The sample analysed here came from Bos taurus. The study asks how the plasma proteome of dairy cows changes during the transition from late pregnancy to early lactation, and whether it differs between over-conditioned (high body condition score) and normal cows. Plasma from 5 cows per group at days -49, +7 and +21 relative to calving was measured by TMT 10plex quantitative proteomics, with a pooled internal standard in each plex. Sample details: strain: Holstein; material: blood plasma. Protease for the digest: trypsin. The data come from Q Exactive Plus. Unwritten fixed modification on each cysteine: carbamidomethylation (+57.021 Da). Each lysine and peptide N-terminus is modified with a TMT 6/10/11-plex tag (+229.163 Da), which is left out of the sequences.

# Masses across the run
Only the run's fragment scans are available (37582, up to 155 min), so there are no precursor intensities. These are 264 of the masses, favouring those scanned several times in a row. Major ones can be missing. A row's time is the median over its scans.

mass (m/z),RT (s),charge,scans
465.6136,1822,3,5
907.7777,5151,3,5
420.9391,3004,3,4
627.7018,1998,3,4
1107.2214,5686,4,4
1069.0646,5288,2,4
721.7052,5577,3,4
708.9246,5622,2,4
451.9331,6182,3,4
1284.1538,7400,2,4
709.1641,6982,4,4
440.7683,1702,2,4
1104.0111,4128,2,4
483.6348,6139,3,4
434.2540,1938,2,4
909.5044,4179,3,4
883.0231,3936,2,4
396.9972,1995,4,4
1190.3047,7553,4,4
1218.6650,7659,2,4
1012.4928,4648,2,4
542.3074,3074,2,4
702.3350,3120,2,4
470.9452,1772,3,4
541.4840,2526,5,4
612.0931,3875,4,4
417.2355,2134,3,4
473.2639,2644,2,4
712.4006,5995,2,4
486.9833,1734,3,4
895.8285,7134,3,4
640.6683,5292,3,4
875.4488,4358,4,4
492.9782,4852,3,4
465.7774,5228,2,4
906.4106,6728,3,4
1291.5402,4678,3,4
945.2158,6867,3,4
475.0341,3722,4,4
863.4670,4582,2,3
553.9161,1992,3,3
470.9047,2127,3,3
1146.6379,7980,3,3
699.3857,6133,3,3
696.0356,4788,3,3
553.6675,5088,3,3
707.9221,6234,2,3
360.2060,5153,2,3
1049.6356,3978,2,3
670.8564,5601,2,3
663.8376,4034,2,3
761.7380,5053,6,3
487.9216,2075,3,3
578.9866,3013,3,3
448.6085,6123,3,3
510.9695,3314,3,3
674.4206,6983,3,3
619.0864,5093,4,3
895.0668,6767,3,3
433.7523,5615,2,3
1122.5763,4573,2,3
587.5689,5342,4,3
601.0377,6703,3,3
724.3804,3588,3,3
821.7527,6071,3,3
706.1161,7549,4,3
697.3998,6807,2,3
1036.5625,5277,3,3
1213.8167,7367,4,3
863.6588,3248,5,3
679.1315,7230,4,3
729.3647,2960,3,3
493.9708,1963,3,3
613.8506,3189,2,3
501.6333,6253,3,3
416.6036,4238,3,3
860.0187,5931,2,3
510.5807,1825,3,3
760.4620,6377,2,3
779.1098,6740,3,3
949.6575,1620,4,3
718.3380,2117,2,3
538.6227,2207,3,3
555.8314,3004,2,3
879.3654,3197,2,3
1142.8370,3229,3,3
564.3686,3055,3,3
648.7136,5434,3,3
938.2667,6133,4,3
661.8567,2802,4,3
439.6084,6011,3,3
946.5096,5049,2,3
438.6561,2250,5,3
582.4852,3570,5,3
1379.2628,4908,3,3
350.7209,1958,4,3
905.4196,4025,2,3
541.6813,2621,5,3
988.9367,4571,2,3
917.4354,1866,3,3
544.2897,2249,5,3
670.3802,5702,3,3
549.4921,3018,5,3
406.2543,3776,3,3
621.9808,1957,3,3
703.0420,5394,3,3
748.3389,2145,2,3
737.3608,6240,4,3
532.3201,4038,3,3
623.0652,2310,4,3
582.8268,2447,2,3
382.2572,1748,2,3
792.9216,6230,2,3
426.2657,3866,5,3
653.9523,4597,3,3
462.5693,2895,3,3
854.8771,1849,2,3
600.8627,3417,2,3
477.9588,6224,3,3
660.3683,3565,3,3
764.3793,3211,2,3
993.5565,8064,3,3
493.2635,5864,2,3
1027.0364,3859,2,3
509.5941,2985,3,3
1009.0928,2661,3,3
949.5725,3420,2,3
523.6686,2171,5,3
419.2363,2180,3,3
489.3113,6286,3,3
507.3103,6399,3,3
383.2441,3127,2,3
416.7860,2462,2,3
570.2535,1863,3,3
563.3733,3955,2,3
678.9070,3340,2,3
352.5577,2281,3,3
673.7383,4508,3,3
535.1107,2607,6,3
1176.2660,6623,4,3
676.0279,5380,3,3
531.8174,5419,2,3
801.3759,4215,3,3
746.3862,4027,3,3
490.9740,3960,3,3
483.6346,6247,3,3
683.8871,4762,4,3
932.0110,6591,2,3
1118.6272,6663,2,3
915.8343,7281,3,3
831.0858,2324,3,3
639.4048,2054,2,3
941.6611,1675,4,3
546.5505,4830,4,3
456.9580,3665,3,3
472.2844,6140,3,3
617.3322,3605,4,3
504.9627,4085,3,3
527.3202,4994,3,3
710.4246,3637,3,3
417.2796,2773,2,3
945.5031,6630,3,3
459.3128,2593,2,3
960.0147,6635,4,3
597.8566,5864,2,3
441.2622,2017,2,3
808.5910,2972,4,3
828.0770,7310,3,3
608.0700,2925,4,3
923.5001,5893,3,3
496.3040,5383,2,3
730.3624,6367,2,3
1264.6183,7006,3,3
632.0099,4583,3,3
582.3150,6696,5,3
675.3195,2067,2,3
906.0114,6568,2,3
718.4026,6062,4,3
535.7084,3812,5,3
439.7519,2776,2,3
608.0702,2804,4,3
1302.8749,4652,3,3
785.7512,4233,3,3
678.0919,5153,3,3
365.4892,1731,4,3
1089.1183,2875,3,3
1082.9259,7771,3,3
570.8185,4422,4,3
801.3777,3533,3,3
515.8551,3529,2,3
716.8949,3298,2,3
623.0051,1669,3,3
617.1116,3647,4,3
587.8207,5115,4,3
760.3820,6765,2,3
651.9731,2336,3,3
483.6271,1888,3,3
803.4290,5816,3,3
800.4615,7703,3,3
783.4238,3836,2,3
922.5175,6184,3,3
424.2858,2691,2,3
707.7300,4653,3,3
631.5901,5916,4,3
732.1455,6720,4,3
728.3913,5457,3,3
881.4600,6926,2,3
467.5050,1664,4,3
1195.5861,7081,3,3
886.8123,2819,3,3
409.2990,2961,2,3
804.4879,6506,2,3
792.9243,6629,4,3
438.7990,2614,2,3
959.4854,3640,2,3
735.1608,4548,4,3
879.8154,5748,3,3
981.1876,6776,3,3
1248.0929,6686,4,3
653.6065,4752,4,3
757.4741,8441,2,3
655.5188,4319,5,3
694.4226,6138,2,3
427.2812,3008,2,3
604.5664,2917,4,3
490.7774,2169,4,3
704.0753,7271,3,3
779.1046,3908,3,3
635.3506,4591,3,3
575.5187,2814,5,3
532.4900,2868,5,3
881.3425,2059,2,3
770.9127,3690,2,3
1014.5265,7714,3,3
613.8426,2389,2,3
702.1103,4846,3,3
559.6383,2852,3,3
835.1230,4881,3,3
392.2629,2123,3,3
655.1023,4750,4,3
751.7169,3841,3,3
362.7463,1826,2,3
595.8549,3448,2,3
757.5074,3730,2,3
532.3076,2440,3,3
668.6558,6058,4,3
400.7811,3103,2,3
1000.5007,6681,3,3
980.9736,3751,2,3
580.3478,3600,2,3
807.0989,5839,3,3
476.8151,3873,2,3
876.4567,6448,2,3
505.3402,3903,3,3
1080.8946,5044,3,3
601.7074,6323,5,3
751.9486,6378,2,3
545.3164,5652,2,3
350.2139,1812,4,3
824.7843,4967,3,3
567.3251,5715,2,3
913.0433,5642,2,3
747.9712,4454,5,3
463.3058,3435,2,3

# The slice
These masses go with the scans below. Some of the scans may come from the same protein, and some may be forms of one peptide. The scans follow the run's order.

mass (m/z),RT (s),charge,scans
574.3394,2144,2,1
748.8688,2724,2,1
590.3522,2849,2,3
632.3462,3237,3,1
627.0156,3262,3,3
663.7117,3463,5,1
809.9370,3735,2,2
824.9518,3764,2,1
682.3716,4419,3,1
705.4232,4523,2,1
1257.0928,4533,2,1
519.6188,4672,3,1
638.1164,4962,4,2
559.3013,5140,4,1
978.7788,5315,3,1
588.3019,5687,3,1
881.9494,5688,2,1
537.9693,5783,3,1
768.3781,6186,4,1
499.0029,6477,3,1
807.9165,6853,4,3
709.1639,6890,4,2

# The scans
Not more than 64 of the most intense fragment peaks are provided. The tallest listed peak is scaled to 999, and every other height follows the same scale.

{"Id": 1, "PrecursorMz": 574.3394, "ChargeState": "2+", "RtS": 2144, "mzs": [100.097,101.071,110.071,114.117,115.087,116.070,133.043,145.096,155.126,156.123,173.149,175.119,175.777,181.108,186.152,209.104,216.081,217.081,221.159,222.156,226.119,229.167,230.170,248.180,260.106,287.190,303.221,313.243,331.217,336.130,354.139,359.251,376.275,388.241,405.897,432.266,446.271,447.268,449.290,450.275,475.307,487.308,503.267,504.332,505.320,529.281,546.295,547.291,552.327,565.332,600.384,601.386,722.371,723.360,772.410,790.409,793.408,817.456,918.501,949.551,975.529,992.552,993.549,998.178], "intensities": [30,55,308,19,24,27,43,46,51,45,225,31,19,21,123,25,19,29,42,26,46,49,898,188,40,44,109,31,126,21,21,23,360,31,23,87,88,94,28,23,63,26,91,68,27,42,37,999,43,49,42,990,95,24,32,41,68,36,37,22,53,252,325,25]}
Annotated peaks:
- y1 +K, 376.28
- y3 +AG, 504.33
- y4 +P, 601.39
- y6 +SE, 817.46
- b1 +T, 331.22
- b3 +SE, 547.29
- y1-NH3, 359.25
- y3-NH3, 487.31
- b3-H2O, 529.28
- a1, 303.22
- precursor-H2O++, 565.33
- internal SE, 217.08
- internal PAG, 226.12
- whole tag, 230.17
First choice: TSEPAGK
Match probability: 80%
Close rivals: none

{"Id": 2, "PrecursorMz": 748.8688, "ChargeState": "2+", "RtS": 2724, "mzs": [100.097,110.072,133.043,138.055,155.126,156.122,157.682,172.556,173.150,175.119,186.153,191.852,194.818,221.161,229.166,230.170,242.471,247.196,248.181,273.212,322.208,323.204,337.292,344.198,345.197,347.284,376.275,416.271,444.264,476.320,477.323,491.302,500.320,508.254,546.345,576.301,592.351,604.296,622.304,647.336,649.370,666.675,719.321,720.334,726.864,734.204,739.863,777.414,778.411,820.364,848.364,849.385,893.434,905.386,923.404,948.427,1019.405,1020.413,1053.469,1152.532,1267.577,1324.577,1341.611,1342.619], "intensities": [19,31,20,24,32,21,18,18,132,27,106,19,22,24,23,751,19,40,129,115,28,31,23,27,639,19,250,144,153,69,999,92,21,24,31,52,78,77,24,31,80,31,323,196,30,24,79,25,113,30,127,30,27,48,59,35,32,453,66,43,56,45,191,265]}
Annotated peaks:
- y1 +K, 376.28
- y2 +T, 477.32
- y3 +N[+0.9840], 592.35
- y4 +G, 649.37
- y5 +E, 778.41
- y6 +D, 893.43
- y7 +C, 1053.47
- y8 +V, 1152.53
- b1 +D, 345.20
- b2 +V, 444.26
- b3 +C, 604.30
- b4 +D, 719.32
- b5 +E, 848.36
- b6 +G, 905.39
- b7 +N[+0.9840], 1020.41
- a2, 416.27
- a3, 576.30
- a5, 820.36
- precursor-H2O++, 739.86
- imm C(cam), 133.04
- whole tag, 230.17
First choice: DVCDEGN[+0.9840]TK
Match probability: 99%
Close rivals: none

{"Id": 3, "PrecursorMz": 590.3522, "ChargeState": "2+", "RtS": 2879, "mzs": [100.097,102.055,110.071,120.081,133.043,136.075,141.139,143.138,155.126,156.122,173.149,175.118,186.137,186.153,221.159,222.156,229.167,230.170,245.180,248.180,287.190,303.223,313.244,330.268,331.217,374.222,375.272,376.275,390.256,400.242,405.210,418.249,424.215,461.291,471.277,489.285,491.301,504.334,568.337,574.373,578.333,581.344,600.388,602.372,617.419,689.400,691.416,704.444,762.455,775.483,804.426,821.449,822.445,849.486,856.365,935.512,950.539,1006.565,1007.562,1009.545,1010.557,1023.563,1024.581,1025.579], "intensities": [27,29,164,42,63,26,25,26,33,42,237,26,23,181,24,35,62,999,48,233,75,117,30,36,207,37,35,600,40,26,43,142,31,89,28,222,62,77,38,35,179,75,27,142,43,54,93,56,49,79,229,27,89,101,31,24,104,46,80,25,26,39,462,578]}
Annotated peaks:
- y1 +K, 376.28
- y2 +D, 491.30
- y3 +S, 578.33
- y4 +L, 691.42
- y5 +A, 762.46
- y6 +S, 849.49
- b1 +T, 331.22
- b2 +S, 418.25
- b3 +A, 489.29
- b4 +L, 602.37
- b5 +S, 689.40
- b6 +D, 804.43
- b2-H2O, 400.24
- b3-H2O, 471.28
- a1, 303.22
- a2, 390.26
- a3, 461.29
- a4, 574.37
- precursor-H2O++, 581.34
- whole tag, 230.17
First choice: TSALSDK
Match probability: 99%
Close rivals: none

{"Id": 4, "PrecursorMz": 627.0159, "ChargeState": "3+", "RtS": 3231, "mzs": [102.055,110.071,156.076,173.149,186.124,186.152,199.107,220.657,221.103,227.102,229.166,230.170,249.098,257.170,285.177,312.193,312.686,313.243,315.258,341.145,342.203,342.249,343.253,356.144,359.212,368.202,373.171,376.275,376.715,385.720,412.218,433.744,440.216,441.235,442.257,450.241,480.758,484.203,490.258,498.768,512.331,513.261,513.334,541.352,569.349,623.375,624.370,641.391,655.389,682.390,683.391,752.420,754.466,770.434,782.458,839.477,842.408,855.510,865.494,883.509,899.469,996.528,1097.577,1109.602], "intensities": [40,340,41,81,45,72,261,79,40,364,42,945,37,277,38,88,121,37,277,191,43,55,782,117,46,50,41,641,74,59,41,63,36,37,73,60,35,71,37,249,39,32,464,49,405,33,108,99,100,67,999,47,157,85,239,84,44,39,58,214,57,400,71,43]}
Annotated peaks:
- y1 +K, 376.28
- y2 +H, 513.33
- y2++, 257.17
- y3 +Q, 641.39
- y4 +E, 770.43
- y4++, 385.72
- y5 +E, 899.47
- y5++, 450.24
- y6 +P, 996.53
- y6++, 498.77
- y7 +T, 1097.58
- b1 +L, 343.25
- b3 +PE, 569.35
- b4 +N, 683.39
- b5 +V, 782.46
- b6 +T, 883.51
- b8 +PE, 1109.60
- y3-NH3, 624.37
- y3-NH3++, 312.69
- y4-H2O, 752.42
- y4-H2O++, 376.72
- y5-H2O++, 441.24
- y6-NH3++, 490.26
- b6-H2O, 865.49
- a1, 315.26
- a3, 541.35
- a5, 754.47
- a6, 855.51
- internal TP, 199.11
- internal PE, 227.10
- internal PEN, 341.15
- internal PEE, 356.14
- internal NVTP, 412.22
- internal PENV, 440.22
- internal PEEQ, 484.20
- imm E, 102.06
- imm H, 110.07
- whole tag, 230.17
First choice: LPENVTPEEQHK
Match probability: 99%
Close rivals: none

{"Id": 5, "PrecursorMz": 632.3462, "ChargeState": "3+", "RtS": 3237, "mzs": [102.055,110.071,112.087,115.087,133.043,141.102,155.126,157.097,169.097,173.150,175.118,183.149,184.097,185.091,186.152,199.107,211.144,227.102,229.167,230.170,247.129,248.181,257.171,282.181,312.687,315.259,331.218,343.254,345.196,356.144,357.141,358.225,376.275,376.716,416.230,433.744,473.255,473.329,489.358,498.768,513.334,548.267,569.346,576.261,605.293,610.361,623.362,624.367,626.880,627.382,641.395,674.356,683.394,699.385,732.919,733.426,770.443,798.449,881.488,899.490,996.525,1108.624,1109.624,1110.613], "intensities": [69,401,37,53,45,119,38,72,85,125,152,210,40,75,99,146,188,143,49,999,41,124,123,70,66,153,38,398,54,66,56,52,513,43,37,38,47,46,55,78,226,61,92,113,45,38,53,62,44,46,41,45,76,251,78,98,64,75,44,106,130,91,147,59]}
Annotated peaks:
- y1 +K, 376.28
- y2 +H, 513.33
- y2++, 257.17
- y3 +Q, 641.40
- y6 +PEE, 996.53
- y6++, 498.77
- b1 +L, 343.25
- b4 +P[+15.9949]EN, 699.39
- b5 +V, 798.45
- y3-NH3, 624.37
- y3-NH3++, 312.69
- y4-H2O++, 376.72
- b6-H2O, 881.49
- a1, 315.26
- internal PEE, 356.14
- internal P[+15.9949]EN, 357.14
- imm E, 102.06
- imm H, 110.07
- whole tag, 230.17
First choice: LP[+15.9949]ENVTPEEQHK
Match probability: 45%
Close rivals: none

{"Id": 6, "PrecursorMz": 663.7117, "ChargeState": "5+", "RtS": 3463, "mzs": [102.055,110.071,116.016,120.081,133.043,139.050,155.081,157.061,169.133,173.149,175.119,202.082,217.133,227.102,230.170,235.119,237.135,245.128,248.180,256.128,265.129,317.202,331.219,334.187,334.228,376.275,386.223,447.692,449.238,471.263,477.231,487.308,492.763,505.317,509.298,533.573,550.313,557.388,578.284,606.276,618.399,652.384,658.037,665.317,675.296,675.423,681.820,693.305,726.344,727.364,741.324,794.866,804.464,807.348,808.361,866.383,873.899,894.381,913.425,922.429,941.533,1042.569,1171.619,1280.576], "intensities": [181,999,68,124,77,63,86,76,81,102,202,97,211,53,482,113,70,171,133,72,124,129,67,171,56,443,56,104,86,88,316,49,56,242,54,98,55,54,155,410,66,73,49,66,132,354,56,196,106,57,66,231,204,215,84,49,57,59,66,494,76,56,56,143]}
Annotated peaks:
- y1 +K, 376.28
- y2 +E, 505.32
- y3 +L, 618.40
- y4 +G, 675.42
- y5 +E, 804.46
- y6++ +H, 471.26
- y7 +T, 1042.57
- y9++ +CC, 681.82
- y11++ +PE, 794.87
- y13++ +GT, 873.90
- y14++ +P, 922.43
- y17+++ +PVH, 726.34
- b1 +S, 317.20
- b2 +C, 477.23
- b3 +E, 606.28
- b4 +S, 693.31
- b5 +N, 807.35
- b6 +S, 894.38
- y2-H2O, 487.31
- y14-H2O++, 913.43
- b4-H2O, 675.30
- a2, 449.24
- a3, 578.28
- a6, 866.38
- internal PG, 155.08
- internal SN, 202.08
- internal PF-CO, 217.13
- internal PE, 227.10
- internal HP, 235.12
- internal VH, 237.14
- internal PF, 245.13
- internal PGT, 256.13
- internal PVH, 334.19
- imm E, 102.06
- imm H, 110.07
- imm F, 120.08
- imm C(cam), 133.04
- whole tag, 230.17
First choice: SCESNSPFPVHPGTPECCTHEGLEK
Match probability: 99%
Close rivals: none

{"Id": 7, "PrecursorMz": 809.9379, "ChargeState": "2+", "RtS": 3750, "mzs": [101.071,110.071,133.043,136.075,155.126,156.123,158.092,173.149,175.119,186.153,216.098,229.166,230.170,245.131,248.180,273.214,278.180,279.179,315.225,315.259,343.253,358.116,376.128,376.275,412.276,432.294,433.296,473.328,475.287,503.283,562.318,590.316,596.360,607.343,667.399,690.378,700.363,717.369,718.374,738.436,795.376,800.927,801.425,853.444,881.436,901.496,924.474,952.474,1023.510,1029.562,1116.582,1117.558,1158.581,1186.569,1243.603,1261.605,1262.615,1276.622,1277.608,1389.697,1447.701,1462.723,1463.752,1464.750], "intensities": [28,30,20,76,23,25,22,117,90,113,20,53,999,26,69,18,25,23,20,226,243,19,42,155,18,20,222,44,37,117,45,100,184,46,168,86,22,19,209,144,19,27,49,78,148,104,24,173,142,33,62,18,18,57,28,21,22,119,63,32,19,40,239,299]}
Annotated peaks:
- y1 +K, 376.28
- y2 +G, 433.30
- y3 +Y, 596.36
- y4 +A, 667.40
- y5 +A, 738.44
- y6 +Y, 901.50
- y7 +Q, 1029.56
- y8 +S, 1116.58
- y9 +C, 1276.62
- b1 +I, 343.25
- b2 +C, 503.28
- b3 +S, 590.32
- b4 +Q, 718.37
- b5 +Y, 881.44
- b6 +A, 952.47
- b7 +A, 1023.51
- b8 +Y, 1186.57
- b9 +G, 1243.60
- b4-H2O, 700.36
- a1, 315.26
- a2, 475.29
- a3, 562.32
- a4, 690.38
- a5, 853.44
- a6, 924.47
- a8, 1158.58
- precursor-H2O++, 800.93
- precursor-NH3++, 801.43
- internal SQ, 216.10
- internal CSQ-H2O, 358.12
- internal CSQ, 376.13
- imm Q, 101.07
- imm C(cam), 133.04
- imm Y, 136.08
- whole tag, 230.17
First choice: ICSQYAAYGK
Match probability: 99%
Close rivals: none

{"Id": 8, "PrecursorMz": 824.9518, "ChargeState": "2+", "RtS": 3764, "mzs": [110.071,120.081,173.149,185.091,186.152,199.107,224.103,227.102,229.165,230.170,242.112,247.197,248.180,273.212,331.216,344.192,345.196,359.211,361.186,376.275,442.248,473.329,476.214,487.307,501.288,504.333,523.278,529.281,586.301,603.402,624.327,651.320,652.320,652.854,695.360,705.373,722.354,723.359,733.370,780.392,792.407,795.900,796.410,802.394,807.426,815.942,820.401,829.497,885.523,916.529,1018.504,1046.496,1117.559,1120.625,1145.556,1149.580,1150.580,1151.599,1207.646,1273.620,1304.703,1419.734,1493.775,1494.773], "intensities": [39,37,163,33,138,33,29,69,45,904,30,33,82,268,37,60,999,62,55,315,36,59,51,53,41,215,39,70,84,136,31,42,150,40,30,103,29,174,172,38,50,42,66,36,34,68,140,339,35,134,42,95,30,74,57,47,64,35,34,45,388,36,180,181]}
Annotated peaks:
- y1 +K, 376.28
- y2 +Q, 504.33
- y3 +V, 603.40
- y5 +PE, 829.50
- y6 +S, 916.53
- y8 +GF, 1120.63
- y9 +S, 1207.65
- y10 +P, 1304.70
- y10++, 652.85
- b1 +D, 345.20
- b2 +P, 442.25
- b3 +S, 529.28
- b4 +G, 586.30
- b5 +F, 733.37
- b6 +S, 820.40
- b8 +PE, 1046.50
- b9 +V, 1145.56
- b10 +Q, 1273.62
- y2-NH3, 487.31
- b6-H2O, 802.39
- a3, 501.29
- a5, 705.37
- a6, 792.41
- a8, 1018.50
- precursor-H2O++, 815.94
- internal PS, 185.09
- internal PE-CO, 199.11
- internal PSG-H2O, 224.10
- internal PE, 227.10
- internal PSG, 242.11
- internal PSGFS, 476.21
- imm F, 120.08
- whole tag, 230.17
First choice: DPSGFSPEVQK
Match probability: 99%
Close rivals: none

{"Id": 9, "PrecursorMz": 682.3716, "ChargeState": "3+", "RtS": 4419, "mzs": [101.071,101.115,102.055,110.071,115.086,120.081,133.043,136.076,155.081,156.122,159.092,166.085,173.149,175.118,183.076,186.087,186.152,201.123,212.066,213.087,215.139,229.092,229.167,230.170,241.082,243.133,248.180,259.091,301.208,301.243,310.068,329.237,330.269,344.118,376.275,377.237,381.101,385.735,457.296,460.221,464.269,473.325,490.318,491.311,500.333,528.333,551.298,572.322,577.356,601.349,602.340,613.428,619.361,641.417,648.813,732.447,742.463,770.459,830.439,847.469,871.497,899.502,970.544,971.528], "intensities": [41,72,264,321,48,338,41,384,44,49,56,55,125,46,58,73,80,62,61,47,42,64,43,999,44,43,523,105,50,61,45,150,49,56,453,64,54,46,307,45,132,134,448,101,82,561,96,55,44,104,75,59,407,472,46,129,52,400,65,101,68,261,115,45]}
Annotated peaks:
- y1 +K, 376.28
- y2 +N, 490.32
- y3 +E, 619.36
- y4 +L, 732.45
- y5 +D, 847.47
- b1 +V, 329.24
- b2 +Q, 457.30
- b3 +A, 528.33
- b4 +L, 641.42
- b5 +E, 770.46
- b6 +E, 899.50
- b7 +A, 970.54
- y3-H2O, 601.35
- y5-NH3, 830.44
- a1, 301.24
- a3, 500.33
- a5, 742.46
- internal AN, 186.09
- internal LE-CO, 215.14
- internal NN, 229.09
- internal EE-H2O, 241.08
- internal LE, 243.13
- internal EE, 259.09
- internal NND, 344.12
- imm Q, 101.07
- imm E, 102.06
- whole tag, 230.17
First choice: VQALEEANNDLENK
Match probability: 99%
Close rivals: none

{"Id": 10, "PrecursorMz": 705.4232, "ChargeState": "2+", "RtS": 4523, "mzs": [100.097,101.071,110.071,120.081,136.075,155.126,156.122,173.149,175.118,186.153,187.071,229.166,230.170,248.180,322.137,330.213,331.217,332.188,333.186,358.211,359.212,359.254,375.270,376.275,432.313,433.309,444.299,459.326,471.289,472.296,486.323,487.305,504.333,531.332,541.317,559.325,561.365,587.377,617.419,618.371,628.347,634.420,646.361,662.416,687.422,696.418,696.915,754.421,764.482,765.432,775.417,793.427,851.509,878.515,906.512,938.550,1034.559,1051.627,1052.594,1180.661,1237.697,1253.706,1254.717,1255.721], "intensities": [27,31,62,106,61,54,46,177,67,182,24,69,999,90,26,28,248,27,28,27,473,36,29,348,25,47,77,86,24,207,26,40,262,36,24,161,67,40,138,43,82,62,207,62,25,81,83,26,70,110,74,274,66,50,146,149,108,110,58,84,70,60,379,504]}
Annotated peaks:
- y1 +K, 376.28
- y2 +Q, 504.33
- y3 +I, 617.42
- y4 +F, 764.48
- y5 +S, 851.51
- y6 +S, 938.55
- y7 +L, 1051.63
- b1 +E, 359.21
- b2 +L, 472.30
- b3 +S, 559.33
- b4 +S, 646.36
- b5 +F, 793.43
- b6 +I, 906.51
- b7 +Q, 1034.56
- y1-NH3, 359.25
- y2-H2O, 486.32
- y2-NH3, 487.31
- b3-H2O, 541.32
- b4-H2O, 628.35
- b5-H2O, 775.42
- a1, 331.22
- a2, 444.30
- a3, 531.33
- a5, 765.43
- a6, 878.52
- precursor-H2O++, 696.42
- precursor-NH3++, 696.92
- internal SSF, 322.14
- imm Q, 101.07
- imm F, 120.08
- whole tag, 230.17
First choice: ELSSFIQK
Match probability: 99%
Close rivals: none

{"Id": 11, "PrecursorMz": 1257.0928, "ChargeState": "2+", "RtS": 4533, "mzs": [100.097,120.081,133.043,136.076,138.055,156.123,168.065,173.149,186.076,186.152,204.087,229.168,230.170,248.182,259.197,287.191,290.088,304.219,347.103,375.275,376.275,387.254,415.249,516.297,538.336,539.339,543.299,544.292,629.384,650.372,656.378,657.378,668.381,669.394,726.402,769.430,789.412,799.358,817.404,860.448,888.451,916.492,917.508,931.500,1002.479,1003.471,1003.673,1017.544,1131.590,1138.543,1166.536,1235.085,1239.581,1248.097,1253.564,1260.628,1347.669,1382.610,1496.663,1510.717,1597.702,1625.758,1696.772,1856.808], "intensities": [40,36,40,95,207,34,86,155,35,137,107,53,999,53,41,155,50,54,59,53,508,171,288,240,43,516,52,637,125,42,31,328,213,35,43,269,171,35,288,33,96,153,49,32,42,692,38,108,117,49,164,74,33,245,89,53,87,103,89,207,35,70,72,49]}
Annotated peaks:
- y1 +K, 376.28
- y2 +Y, 539.34
- y3 +E, 668.38
- y4 +T, 769.43
- y5 +F, 916.49
- y6 +T, 1017.54
- y7 +N, 1131.59
- y8 +E, 1260.63
- y9 +S, 1347.67
- y10 +Y, 1510.72
- y11 +D, 1625.76
- y12 +A, 1696.77
- y13 +C, 1856.81
- b1 +G, 287.19
- b2 +Q, 415.25
- b3 +E, 544.29
- b4 +L, 657.38
- b5 +C, 817.40
- b6 +A, 888.45
- b7 +D, 1003.47
- b8 +Y, 1166.54
- b9 +S, 1253.56
- b10 +E, 1382.61
- b11 +N, 1496.66
- b12 +T, 1597.70
- y3-H2O, 650.37
- a1, 259.20
- a2, 387.25
- a3, 516.30
- a4, 629.38
- a5, 789.41
- a6, 860.45
- a8, 1138.54
- precursor-H2O++, 1248.10
- internal CAD, 347.10
- imm F, 120.08
- imm C(cam), 133.04
- imm Y, 136.08
- whole tag, 230.17
First choice: GQELCADYSENTFTEYK
Match probability: 90%
Close rivals: none

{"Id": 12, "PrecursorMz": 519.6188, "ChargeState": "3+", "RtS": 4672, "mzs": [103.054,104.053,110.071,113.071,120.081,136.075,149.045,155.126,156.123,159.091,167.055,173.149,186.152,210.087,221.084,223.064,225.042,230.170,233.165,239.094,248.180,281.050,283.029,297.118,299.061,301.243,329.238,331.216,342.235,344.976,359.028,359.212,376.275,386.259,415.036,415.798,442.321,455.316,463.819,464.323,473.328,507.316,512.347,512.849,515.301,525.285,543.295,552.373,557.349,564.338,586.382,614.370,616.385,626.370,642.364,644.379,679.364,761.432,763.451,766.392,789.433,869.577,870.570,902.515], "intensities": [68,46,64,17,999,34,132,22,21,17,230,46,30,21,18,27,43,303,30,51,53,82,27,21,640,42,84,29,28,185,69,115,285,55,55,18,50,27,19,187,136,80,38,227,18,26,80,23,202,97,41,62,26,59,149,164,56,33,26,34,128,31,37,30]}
Annotated peaks:
- y1 +K, 376.28
- y2 +M, 507.32
- y3 +G, 564.34
- y4 +N[+0.9840], 679.36
- y5 +S, 766.39
- b1 +V, 329.24
- b2 +L, 442.32
- b3 +D, 557.35
- b4 +S, 644.38
- b4-H2O, 626.37
- a1, 301.24
- a4, 616.39
- imm M, 104.05
- imm F, 120.08
- whole tag, 230.17
First choice: VLDSFSN[+0.9840]GMK
Match probability: 90%
Close rivals: none

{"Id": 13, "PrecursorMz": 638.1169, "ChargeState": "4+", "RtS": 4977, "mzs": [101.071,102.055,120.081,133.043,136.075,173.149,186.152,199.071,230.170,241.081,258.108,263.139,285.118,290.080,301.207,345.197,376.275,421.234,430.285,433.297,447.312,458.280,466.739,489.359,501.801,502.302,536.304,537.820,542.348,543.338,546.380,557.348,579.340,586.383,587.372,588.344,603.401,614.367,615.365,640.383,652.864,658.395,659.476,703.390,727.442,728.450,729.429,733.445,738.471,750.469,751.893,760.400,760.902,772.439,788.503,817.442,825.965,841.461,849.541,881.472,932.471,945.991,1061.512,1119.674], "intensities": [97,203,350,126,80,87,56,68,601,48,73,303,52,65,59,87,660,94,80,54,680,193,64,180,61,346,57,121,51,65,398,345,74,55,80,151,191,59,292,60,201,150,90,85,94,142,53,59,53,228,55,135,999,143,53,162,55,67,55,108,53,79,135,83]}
Annotated peaks:
- y1 +K, 376.28
- y2 +A, 447.31
- y3 +V, 546.38
- y5 +EL, 788.50
- b5++, 502.30
- b6++ +A, 537.82
- b7++ +T, 588.34
- b8++ +E, 652.86
- b9++ +T, 703.39
- b10++ +D, 760.90
- b11++ +L, 817.44
- b12++ +Q, 881.47
- b13++ +E, 945.99
- y2-NH3, 430.29
- b7-H2O++, 579.34
- b10-H2O++, 751.89
- internal QE, 258.11
- imm Q, 101.07
- imm E, 102.06
- imm F, 120.08
- whole tag, 230.17
First choice: GKFPDATETDLQELVAK
Match probability: 99%
Close rivals: none

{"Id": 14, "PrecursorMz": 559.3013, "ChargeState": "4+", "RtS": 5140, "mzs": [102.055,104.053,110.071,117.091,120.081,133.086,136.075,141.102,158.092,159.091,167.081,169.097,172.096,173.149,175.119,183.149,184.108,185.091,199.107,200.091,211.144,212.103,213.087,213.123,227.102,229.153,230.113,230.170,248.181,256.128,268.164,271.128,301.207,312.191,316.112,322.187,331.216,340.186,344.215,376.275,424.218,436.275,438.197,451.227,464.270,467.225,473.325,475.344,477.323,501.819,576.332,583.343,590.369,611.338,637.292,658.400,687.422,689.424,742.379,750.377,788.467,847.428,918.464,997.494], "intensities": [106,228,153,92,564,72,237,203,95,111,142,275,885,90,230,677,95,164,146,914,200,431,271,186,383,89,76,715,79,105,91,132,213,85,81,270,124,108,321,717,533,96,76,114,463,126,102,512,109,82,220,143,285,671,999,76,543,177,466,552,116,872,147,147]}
Annotated peaks:
- y1 +K, 376.28
- y2 +V, 475.34
- y3 +D, 590.37
- y4 +P, 687.42
- y4++, 344.22
- b1 +A, 301.21
- b2 +Y, 464.27
- b3 +F, 611.34
- b4 +M, 742.38
- b7 +PAS, 997.49
- a2, 436.28
- a3, 583.34
- internal PAS, 256.13
- internal PEL, 340.19
- internal PNPE, 438.20
- internal PASPN, 467.23
- imm E, 102.06
- imm M, 104.05
- imm F, 120.08
- imm Y, 136.08
- whole tag, 230.17
First choice: AYFMPASPNPELPDVK
Match probability: 99%
Close rivals: none

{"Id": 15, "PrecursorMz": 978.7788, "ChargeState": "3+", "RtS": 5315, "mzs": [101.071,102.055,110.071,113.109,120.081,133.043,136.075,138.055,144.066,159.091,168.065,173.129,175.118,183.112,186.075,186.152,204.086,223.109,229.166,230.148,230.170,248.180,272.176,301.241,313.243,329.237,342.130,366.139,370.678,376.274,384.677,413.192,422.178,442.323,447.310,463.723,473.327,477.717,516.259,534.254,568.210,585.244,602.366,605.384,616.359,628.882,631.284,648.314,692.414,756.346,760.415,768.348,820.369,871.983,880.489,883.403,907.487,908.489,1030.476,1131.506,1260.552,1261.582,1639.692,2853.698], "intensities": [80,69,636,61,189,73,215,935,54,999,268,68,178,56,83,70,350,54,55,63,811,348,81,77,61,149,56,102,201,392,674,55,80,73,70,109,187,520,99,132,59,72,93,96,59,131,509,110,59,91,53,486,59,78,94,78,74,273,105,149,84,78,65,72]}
Annotated peaks:
- y1 +R, 175.12
- y3 +SC, 422.18
- y4 +Y, 585.24
- y7 +AVQ, 883.40
- y8 +F, 1030.48
- y9 +T, 1131.51
- y10 +E, 1260.55
- y13 +TDY, 1639.69
- y13++, 820.37
- b3 +GND, 516.26
- b4 +D, 631.28
- b5 +H, 768.35
- b5++, 384.68
- b6++ +W, 477.72
- b7++ +I, 534.25
- b9++ +ID, 648.31
- b11++ +TD, 756.35
- y4-NH3, 568.21
- imm Q, 101.07
- imm E, 102.06
- imm H, 110.07
- imm F, 120.08
- imm C(cam), 133.04
- imm Y, 136.08
- imm W, 159.09
- whole tag, 230.17
First choice: GNDDHWIIDTDYETFAVQYSCR
Match probability: 99%
Close rivals: none

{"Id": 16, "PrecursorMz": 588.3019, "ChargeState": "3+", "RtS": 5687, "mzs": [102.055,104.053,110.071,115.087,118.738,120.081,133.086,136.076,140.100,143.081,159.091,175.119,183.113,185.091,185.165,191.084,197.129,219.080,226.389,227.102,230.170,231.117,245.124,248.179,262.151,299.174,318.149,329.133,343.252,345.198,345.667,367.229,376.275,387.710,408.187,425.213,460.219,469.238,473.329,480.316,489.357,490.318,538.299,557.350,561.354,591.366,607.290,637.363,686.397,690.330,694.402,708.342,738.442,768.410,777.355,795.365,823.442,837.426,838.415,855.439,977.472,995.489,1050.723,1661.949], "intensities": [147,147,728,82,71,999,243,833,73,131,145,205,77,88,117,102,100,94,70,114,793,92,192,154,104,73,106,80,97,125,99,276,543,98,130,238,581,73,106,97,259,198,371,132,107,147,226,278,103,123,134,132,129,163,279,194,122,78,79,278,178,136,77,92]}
Annotated peaks:
- y1 +R, 175.12
- y2 +S, 262.15
- y3 +Y, 425.21
- y4 +L, 538.30
- y5 +V, 637.36
- y6 +M, 768.41
- y7 +S, 855.44
- b1 +D, 345.20
- b2 +D, 460.22
- b3 +F, 607.29
- b4 +T, 708.34
- b5 +S, 795.37
- b7 +LS, 995.49
- y2-NH3, 245.12
- y3-NH3, 408.19
- y7-H2O, 837.43
- y7-NH3, 838.42
- b4-H2O, 690.33
- b5-H2O, 777.36
- b7-H2O, 977.47
- internal SM-CO, 191.08
- internal SM, 219.08
- internal MV, 231.12
- internal SMV, 318.15
- imm M, 104.05
- imm F, 120.08
- imm Y, 136.08
- whole tag, 230.17
First choice: DDFTSLSMVLYSR
Match probability: 99%
Close rivals: none

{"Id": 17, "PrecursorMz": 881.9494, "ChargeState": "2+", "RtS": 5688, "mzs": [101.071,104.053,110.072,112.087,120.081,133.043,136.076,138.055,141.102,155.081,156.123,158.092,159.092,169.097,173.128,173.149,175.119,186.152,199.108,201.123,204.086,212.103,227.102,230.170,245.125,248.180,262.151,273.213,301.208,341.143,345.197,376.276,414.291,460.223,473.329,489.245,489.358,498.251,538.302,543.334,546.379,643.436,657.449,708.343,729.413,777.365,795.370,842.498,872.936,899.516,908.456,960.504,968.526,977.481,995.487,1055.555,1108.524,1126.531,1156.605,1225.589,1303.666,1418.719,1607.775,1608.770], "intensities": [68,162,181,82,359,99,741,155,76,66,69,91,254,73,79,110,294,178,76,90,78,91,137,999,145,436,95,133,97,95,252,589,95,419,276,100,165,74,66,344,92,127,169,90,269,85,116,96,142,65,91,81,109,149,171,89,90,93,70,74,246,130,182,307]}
Same neutral mass as scan 16, at another charge and at about the same time. Recurring here: scan 16's b1, b2, b4, b5, b7, y1, y2 and y4.
Annotated peaks:
- y1 +R, 175.12
- y2 +S, 262.15
- y4 +LY, 538.30
- y8, 968.53
- y9 +S, 1055.56
- y10 +T, 1156.61
- y11 +F, 1303.67
- b1 +D, 345.20
- b2 +D, 460.22
- b4 +FT, 708.34
- b5 +S, 795.37
- b6 +L, 908.46
- b7 +S, 995.49
- b8 +M, 1126.53
- b9 +V, 1225.59
- y1-NH3, 158.09
- y2-NH3, 245.13
- b5-H2O, 777.37
- b7-H2O, 977.48
- b8-H2O, 1108.52
- precursor-H2O++, 872.94
- imm M, 104.05
- imm R-NH3, 112.09
- imm F, 120.08
- imm Y, 136.08
- whole tag, 230.17
First choice: DDFTSLSMVLYSR
Match probability: 99%
Close rivals: none

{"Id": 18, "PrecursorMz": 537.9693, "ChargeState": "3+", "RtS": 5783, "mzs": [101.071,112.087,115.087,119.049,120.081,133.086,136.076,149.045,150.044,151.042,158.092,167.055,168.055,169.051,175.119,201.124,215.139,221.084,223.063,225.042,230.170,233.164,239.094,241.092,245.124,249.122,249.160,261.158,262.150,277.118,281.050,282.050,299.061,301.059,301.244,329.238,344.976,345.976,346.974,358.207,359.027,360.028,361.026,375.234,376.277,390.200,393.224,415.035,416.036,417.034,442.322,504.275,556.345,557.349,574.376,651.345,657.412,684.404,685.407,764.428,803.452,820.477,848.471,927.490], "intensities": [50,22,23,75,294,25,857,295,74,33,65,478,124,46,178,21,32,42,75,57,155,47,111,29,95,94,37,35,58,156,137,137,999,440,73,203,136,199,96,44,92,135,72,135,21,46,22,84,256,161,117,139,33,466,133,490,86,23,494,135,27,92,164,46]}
Annotated peaks:
- y1 +R, 175.12
- y2 +S, 262.15
- y3 +L, 375.23
- y4 +E, 504.28
- y5 +F, 651.35
- y6 +I, 764.43
- y7 +Y, 927.49
- b1 +V, 329.24
- b2 +L, 442.32
- b3 +D, 557.35
- b4 +Q, 685.41
- b5 +Y, 848.47
- y1-NH3, 158.09
- y2-NH3, 245.12
- y3-NH3, 358.21
- a1, 301.24
- a4, 657.41
- a5, 820.48
- internal LS, 201.12
- internal IF-CO, 233.16
- internal FE-CO, 249.12
- internal IF, 261.16
- internal FE, 277.12
- internal IFE, 390.20
- imm Q, 101.07
- imm R-NH3, 112.09
- imm F, 120.08
- imm Y, 136.08
- whole tag, 230.17
First choice: VLDQYIFELSR
Match probability: 99%
Close rivals: none

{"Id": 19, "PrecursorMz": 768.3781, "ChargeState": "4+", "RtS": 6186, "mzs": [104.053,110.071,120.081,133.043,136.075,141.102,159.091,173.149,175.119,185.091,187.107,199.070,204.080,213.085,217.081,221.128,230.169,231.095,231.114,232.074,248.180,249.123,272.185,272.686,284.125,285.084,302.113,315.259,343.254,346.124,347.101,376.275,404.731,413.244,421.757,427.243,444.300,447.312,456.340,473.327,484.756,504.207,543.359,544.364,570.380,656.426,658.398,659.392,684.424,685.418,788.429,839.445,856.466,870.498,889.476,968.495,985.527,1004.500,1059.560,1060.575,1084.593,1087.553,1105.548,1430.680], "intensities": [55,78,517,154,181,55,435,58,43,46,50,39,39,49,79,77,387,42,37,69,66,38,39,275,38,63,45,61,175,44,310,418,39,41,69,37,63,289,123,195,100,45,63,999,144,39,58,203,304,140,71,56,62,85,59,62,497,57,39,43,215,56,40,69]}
Annotated peaks:
- y1 +K, 376.28
- y2 +A, 447.31
- y3 +P, 544.36
- y3++, 272.69
- y4 +D, 659.39
- y5 +E, 788.43
- y6 +T, 889.48
- y7 +D, 1004.50
- y8 +T, 1105.55
- b1 +L, 343.25
- b2 +L, 456.34
- b3 +N, 570.38
- b4 +N, 684.42
- b5 +W, 870.50
- b6 +D, 985.53
- b7 +V, 1084.59
- b10 +CAD, 1430.68
- y8-H2O, 1087.55
- b6-NH3, 968.50
- a1, 315.26
- a4, 656.43
- internal DP-CO, 185.09
- internal TD-H2O, 199.07
- internal CA-CO, 204.08
- internal DP, 213.09
- internal TD, 217.08
- internal TF-CO, 221.13
- internal TE, 231.10
- internal MV, 231.11
- internal CA, 232.07
- internal TF, 249.12
- internal DPA, 284.13
- internal WD, 302.11
- internal DTE, 346.12
- internal CAD, 347.10
- imm M, 104.05
- imm F, 120.08
- imm C(cam), 133.04
- imm W, 159.09
- whole tag, 230.17
First choice: LLNNWDVCADMVGTFTDTEDPAK
Match probability: 99%
Close rivals: none

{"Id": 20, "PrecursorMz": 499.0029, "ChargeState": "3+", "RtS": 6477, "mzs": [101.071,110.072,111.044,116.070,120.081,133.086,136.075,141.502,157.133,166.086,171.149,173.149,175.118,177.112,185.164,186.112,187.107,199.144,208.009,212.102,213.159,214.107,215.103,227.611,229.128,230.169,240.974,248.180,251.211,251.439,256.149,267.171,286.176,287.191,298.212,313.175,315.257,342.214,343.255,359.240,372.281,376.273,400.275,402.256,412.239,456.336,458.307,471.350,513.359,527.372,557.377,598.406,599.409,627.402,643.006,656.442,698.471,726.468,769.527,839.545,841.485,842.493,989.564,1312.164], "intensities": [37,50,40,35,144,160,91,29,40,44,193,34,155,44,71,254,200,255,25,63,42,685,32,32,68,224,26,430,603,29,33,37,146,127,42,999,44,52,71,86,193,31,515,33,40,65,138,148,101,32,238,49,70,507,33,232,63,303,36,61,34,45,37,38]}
Annotated peaks:
- y1 +R, 175.12
- y3 +LA, 359.24
- y4 +V, 458.31
- y5 +V, 557.38
- y6 +V, 656.44
- y7 +L, 769.53
- b1 +L, 343.26
- b2 +L, 456.34
- b3 +G, 513.36
- b4 +N, 627.40
- b5 +V, 726.47
- b6 +L, 839.55
- y2-NH3, 229.13
- y3-NH3, 342.21
- a1, 315.26
- a4, 599.41
- a5, 698.47
- internal VVV, 298.21
- whole tag, 230.17
First choice: LLGNVLVVVLAR
Match probability: 99%
Close rivals: none

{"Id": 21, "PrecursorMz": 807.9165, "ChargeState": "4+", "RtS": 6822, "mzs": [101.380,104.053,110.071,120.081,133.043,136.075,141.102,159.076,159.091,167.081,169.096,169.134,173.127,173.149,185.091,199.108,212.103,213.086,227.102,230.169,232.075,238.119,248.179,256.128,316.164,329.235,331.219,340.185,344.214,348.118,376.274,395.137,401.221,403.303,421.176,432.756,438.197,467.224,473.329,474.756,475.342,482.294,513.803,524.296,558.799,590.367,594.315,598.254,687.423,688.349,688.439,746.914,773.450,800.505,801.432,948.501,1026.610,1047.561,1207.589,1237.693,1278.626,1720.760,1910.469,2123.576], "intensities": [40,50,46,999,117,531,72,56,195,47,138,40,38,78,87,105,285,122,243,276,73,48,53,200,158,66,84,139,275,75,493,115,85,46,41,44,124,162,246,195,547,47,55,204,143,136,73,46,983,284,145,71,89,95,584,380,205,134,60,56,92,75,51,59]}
Annotated peaks:
- y1 +K, 376.27
- y2 +V, 475.34
- y3 +D, 590.37
- y4 +P, 687.42
- y4++, 344.21
- y5 +L, 800.51
- y7 +PE, 1026.61
- y7++, 513.80
- y9 +PN, 1237.69
- y12++ +PAS, 746.91
- b1 +T, 331.22
- b4 +PME, 688.35
- b5 +I, 801.43
- b6 +F, 948.50
- b7 +V, 1047.56
- b8 +C, 1207.59
- b9 +A, 1278.63
- internal PA-CO, 141.10
- internal AS, 159.08
- internal SP-H2O, 167.08
- internal PA, 169.10
- internal SP, 185.09
- internal PE-CO, 199.11
- internal PN, 212.10
- internal PD, 213.09
- internal PE, 227.10
- internal CA, 232.08
- internal PAS-H2O, 238.12
- internal PAS, 256.13
- internal PEL, 340.19
- internal CAY, 395.14
- internal PNPE, 438.20
- internal PASPN, 467.22
- imm M, 104.05
- imm F, 120.08
- imm C(cam), 133.04
- imm Y, 136.08
- whole tag, 230.17
First choice: TPMEIFVCAYFM[+15.9949]PASPNPELPDVK via the M+1 peak
Match probability: 95%
Close rivals: none

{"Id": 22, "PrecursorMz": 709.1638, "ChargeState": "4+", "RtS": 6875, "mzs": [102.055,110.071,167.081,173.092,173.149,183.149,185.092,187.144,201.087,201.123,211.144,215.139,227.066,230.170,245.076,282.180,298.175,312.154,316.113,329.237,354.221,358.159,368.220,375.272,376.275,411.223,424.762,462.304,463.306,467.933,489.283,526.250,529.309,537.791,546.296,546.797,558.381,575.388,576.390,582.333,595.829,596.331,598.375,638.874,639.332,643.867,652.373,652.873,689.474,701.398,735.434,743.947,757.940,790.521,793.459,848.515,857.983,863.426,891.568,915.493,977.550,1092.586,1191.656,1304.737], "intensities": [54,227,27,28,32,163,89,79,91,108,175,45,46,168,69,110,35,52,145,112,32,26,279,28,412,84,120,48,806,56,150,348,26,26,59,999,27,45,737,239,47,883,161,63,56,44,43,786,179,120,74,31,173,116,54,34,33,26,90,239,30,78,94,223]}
Annotated peaks:
- y1 +K, 376.28
- y2 +S, 463.31
- y3 +L, 576.39
- y4 +I, 689.47
- y5 +T, 790.52
- y6 +T, 891.57
- b1 +V, 329.24
- b4 +PTA, 598.38
- b5 +H, 735.43
- b5++, 368.22
- b6 +L, 848.52
- b6++, 424.76
- b7 +E, 977.55
- b7++, 489.28
- b8 +D, 1092.59
- b8++, 546.80
- b9 +V, 1191.66
- b9++, 596.33
- b10 +L, 1304.74
- b10++, 652.87
- b11++ +P, 701.40
- b12++ +L, 757.94
- b13++ +A, 793.46
- b14++ +E, 857.98
- b15++ +D, 915.49
- y3-H2O, 558.38
- b8-H2O++, 537.79
- b10-H2O++, 643.87
- internal TA, 173.09
- internal LP-CO, 183.15
- internal IT-CO, 187.14
- internal AE, 201.09
- internal LS, 201.12
- internal LP, 211.14
- internal IT, 215.14
- internal ED-H2O, 227.07
- internal ED, 245.08
- internal PLA, 282.18
- internal AED, 316.11
- internal LED, 358.16
- internal PLAE, 411.22
- internal PLAED, 526.25
- internal PLAEDI, 639.33
- imm E, 102.06
- imm H, 110.07
- whole tag, 230.17
First choice: VPTAHLEDVLPLAEDITTILSK
Match probability: 99%
Close rivals: none

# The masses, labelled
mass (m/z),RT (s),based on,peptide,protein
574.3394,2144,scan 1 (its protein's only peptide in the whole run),TSEPAGK (uncertain),"Neuralized E3 ubiquitin protein ligase 2 (A0AAA9U037), if the peptide is right (rests on one peptide)"
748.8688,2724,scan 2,DVCDEGN[+0.9840]TK,GC
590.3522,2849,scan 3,TSALSDK,GC
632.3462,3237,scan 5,LP[+15.9949]ENVTPEEQHK (only a guess),"SERPINA3-6 (or a close relative), if the peptide is right"
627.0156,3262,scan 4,LPENVTPEEQHK,SERPINA3-6 (or a close relative)
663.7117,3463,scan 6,SCESNSPFPVHPGTPECCTHEGLEK,GC
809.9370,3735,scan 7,ICSQYAAYGK,GC
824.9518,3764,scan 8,DPSGFSPEVQK,RBP4
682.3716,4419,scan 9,VQALEEANNDLENK,"KRT9 of Homo sapiens (or a close relative), a contaminant"
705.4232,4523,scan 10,ELSSFIQK,GC
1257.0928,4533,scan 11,GQELCADYSENTFTEYK,GC
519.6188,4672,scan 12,VLDSFSN[+0.9840]GMK,HBB (or a close relative)
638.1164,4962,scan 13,GKFPDATETDLQELVAK,GC
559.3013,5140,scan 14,AYFMPASPNPELPDVK,GC
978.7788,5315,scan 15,GNDDHWIIDTDYETFAVQYSCR,RBP4
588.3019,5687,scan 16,DDFTSLSMVLYSR,a variant or close relative of GC
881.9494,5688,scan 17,DDFTSLSMVLYSR,a variant or close relative of GC
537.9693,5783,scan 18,VLDQYIFELSR,GC
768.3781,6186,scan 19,LLNNWDVCADMVGTFTDTEDPAK,RBP4
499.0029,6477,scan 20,LLGNVLVVVLAR,HBB (or a close relative)
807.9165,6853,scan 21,TPMEIFVCAYFM[+15.9949]PASPNPELPDVK via the M+1 peak,GC
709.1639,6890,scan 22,VPTAHLEDVLPLAEDITTILSK,GC

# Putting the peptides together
- Scans 2, 3, 6, 7, 10, 11, 13, 14, 16, 17, 18, 21 and 22: 12 peptides of Vitamin D-binding protein (GC, Q3MHN5) or of its close relatives.
- Scans 8, 15 and 19: 3 peptides of Retinol-binding protein 4 (RBP4, P18902). These scans cover residues 63-85, 100-121 and 140-150 of its 183 residues.
- Scans 12 and 20: 2 peptides of Hemoglobin subunit beta (HBB, P02070). These scans cover residues 66-75 and 104-115 of its 145 residues. 1 of the peptides could also come from a close relative.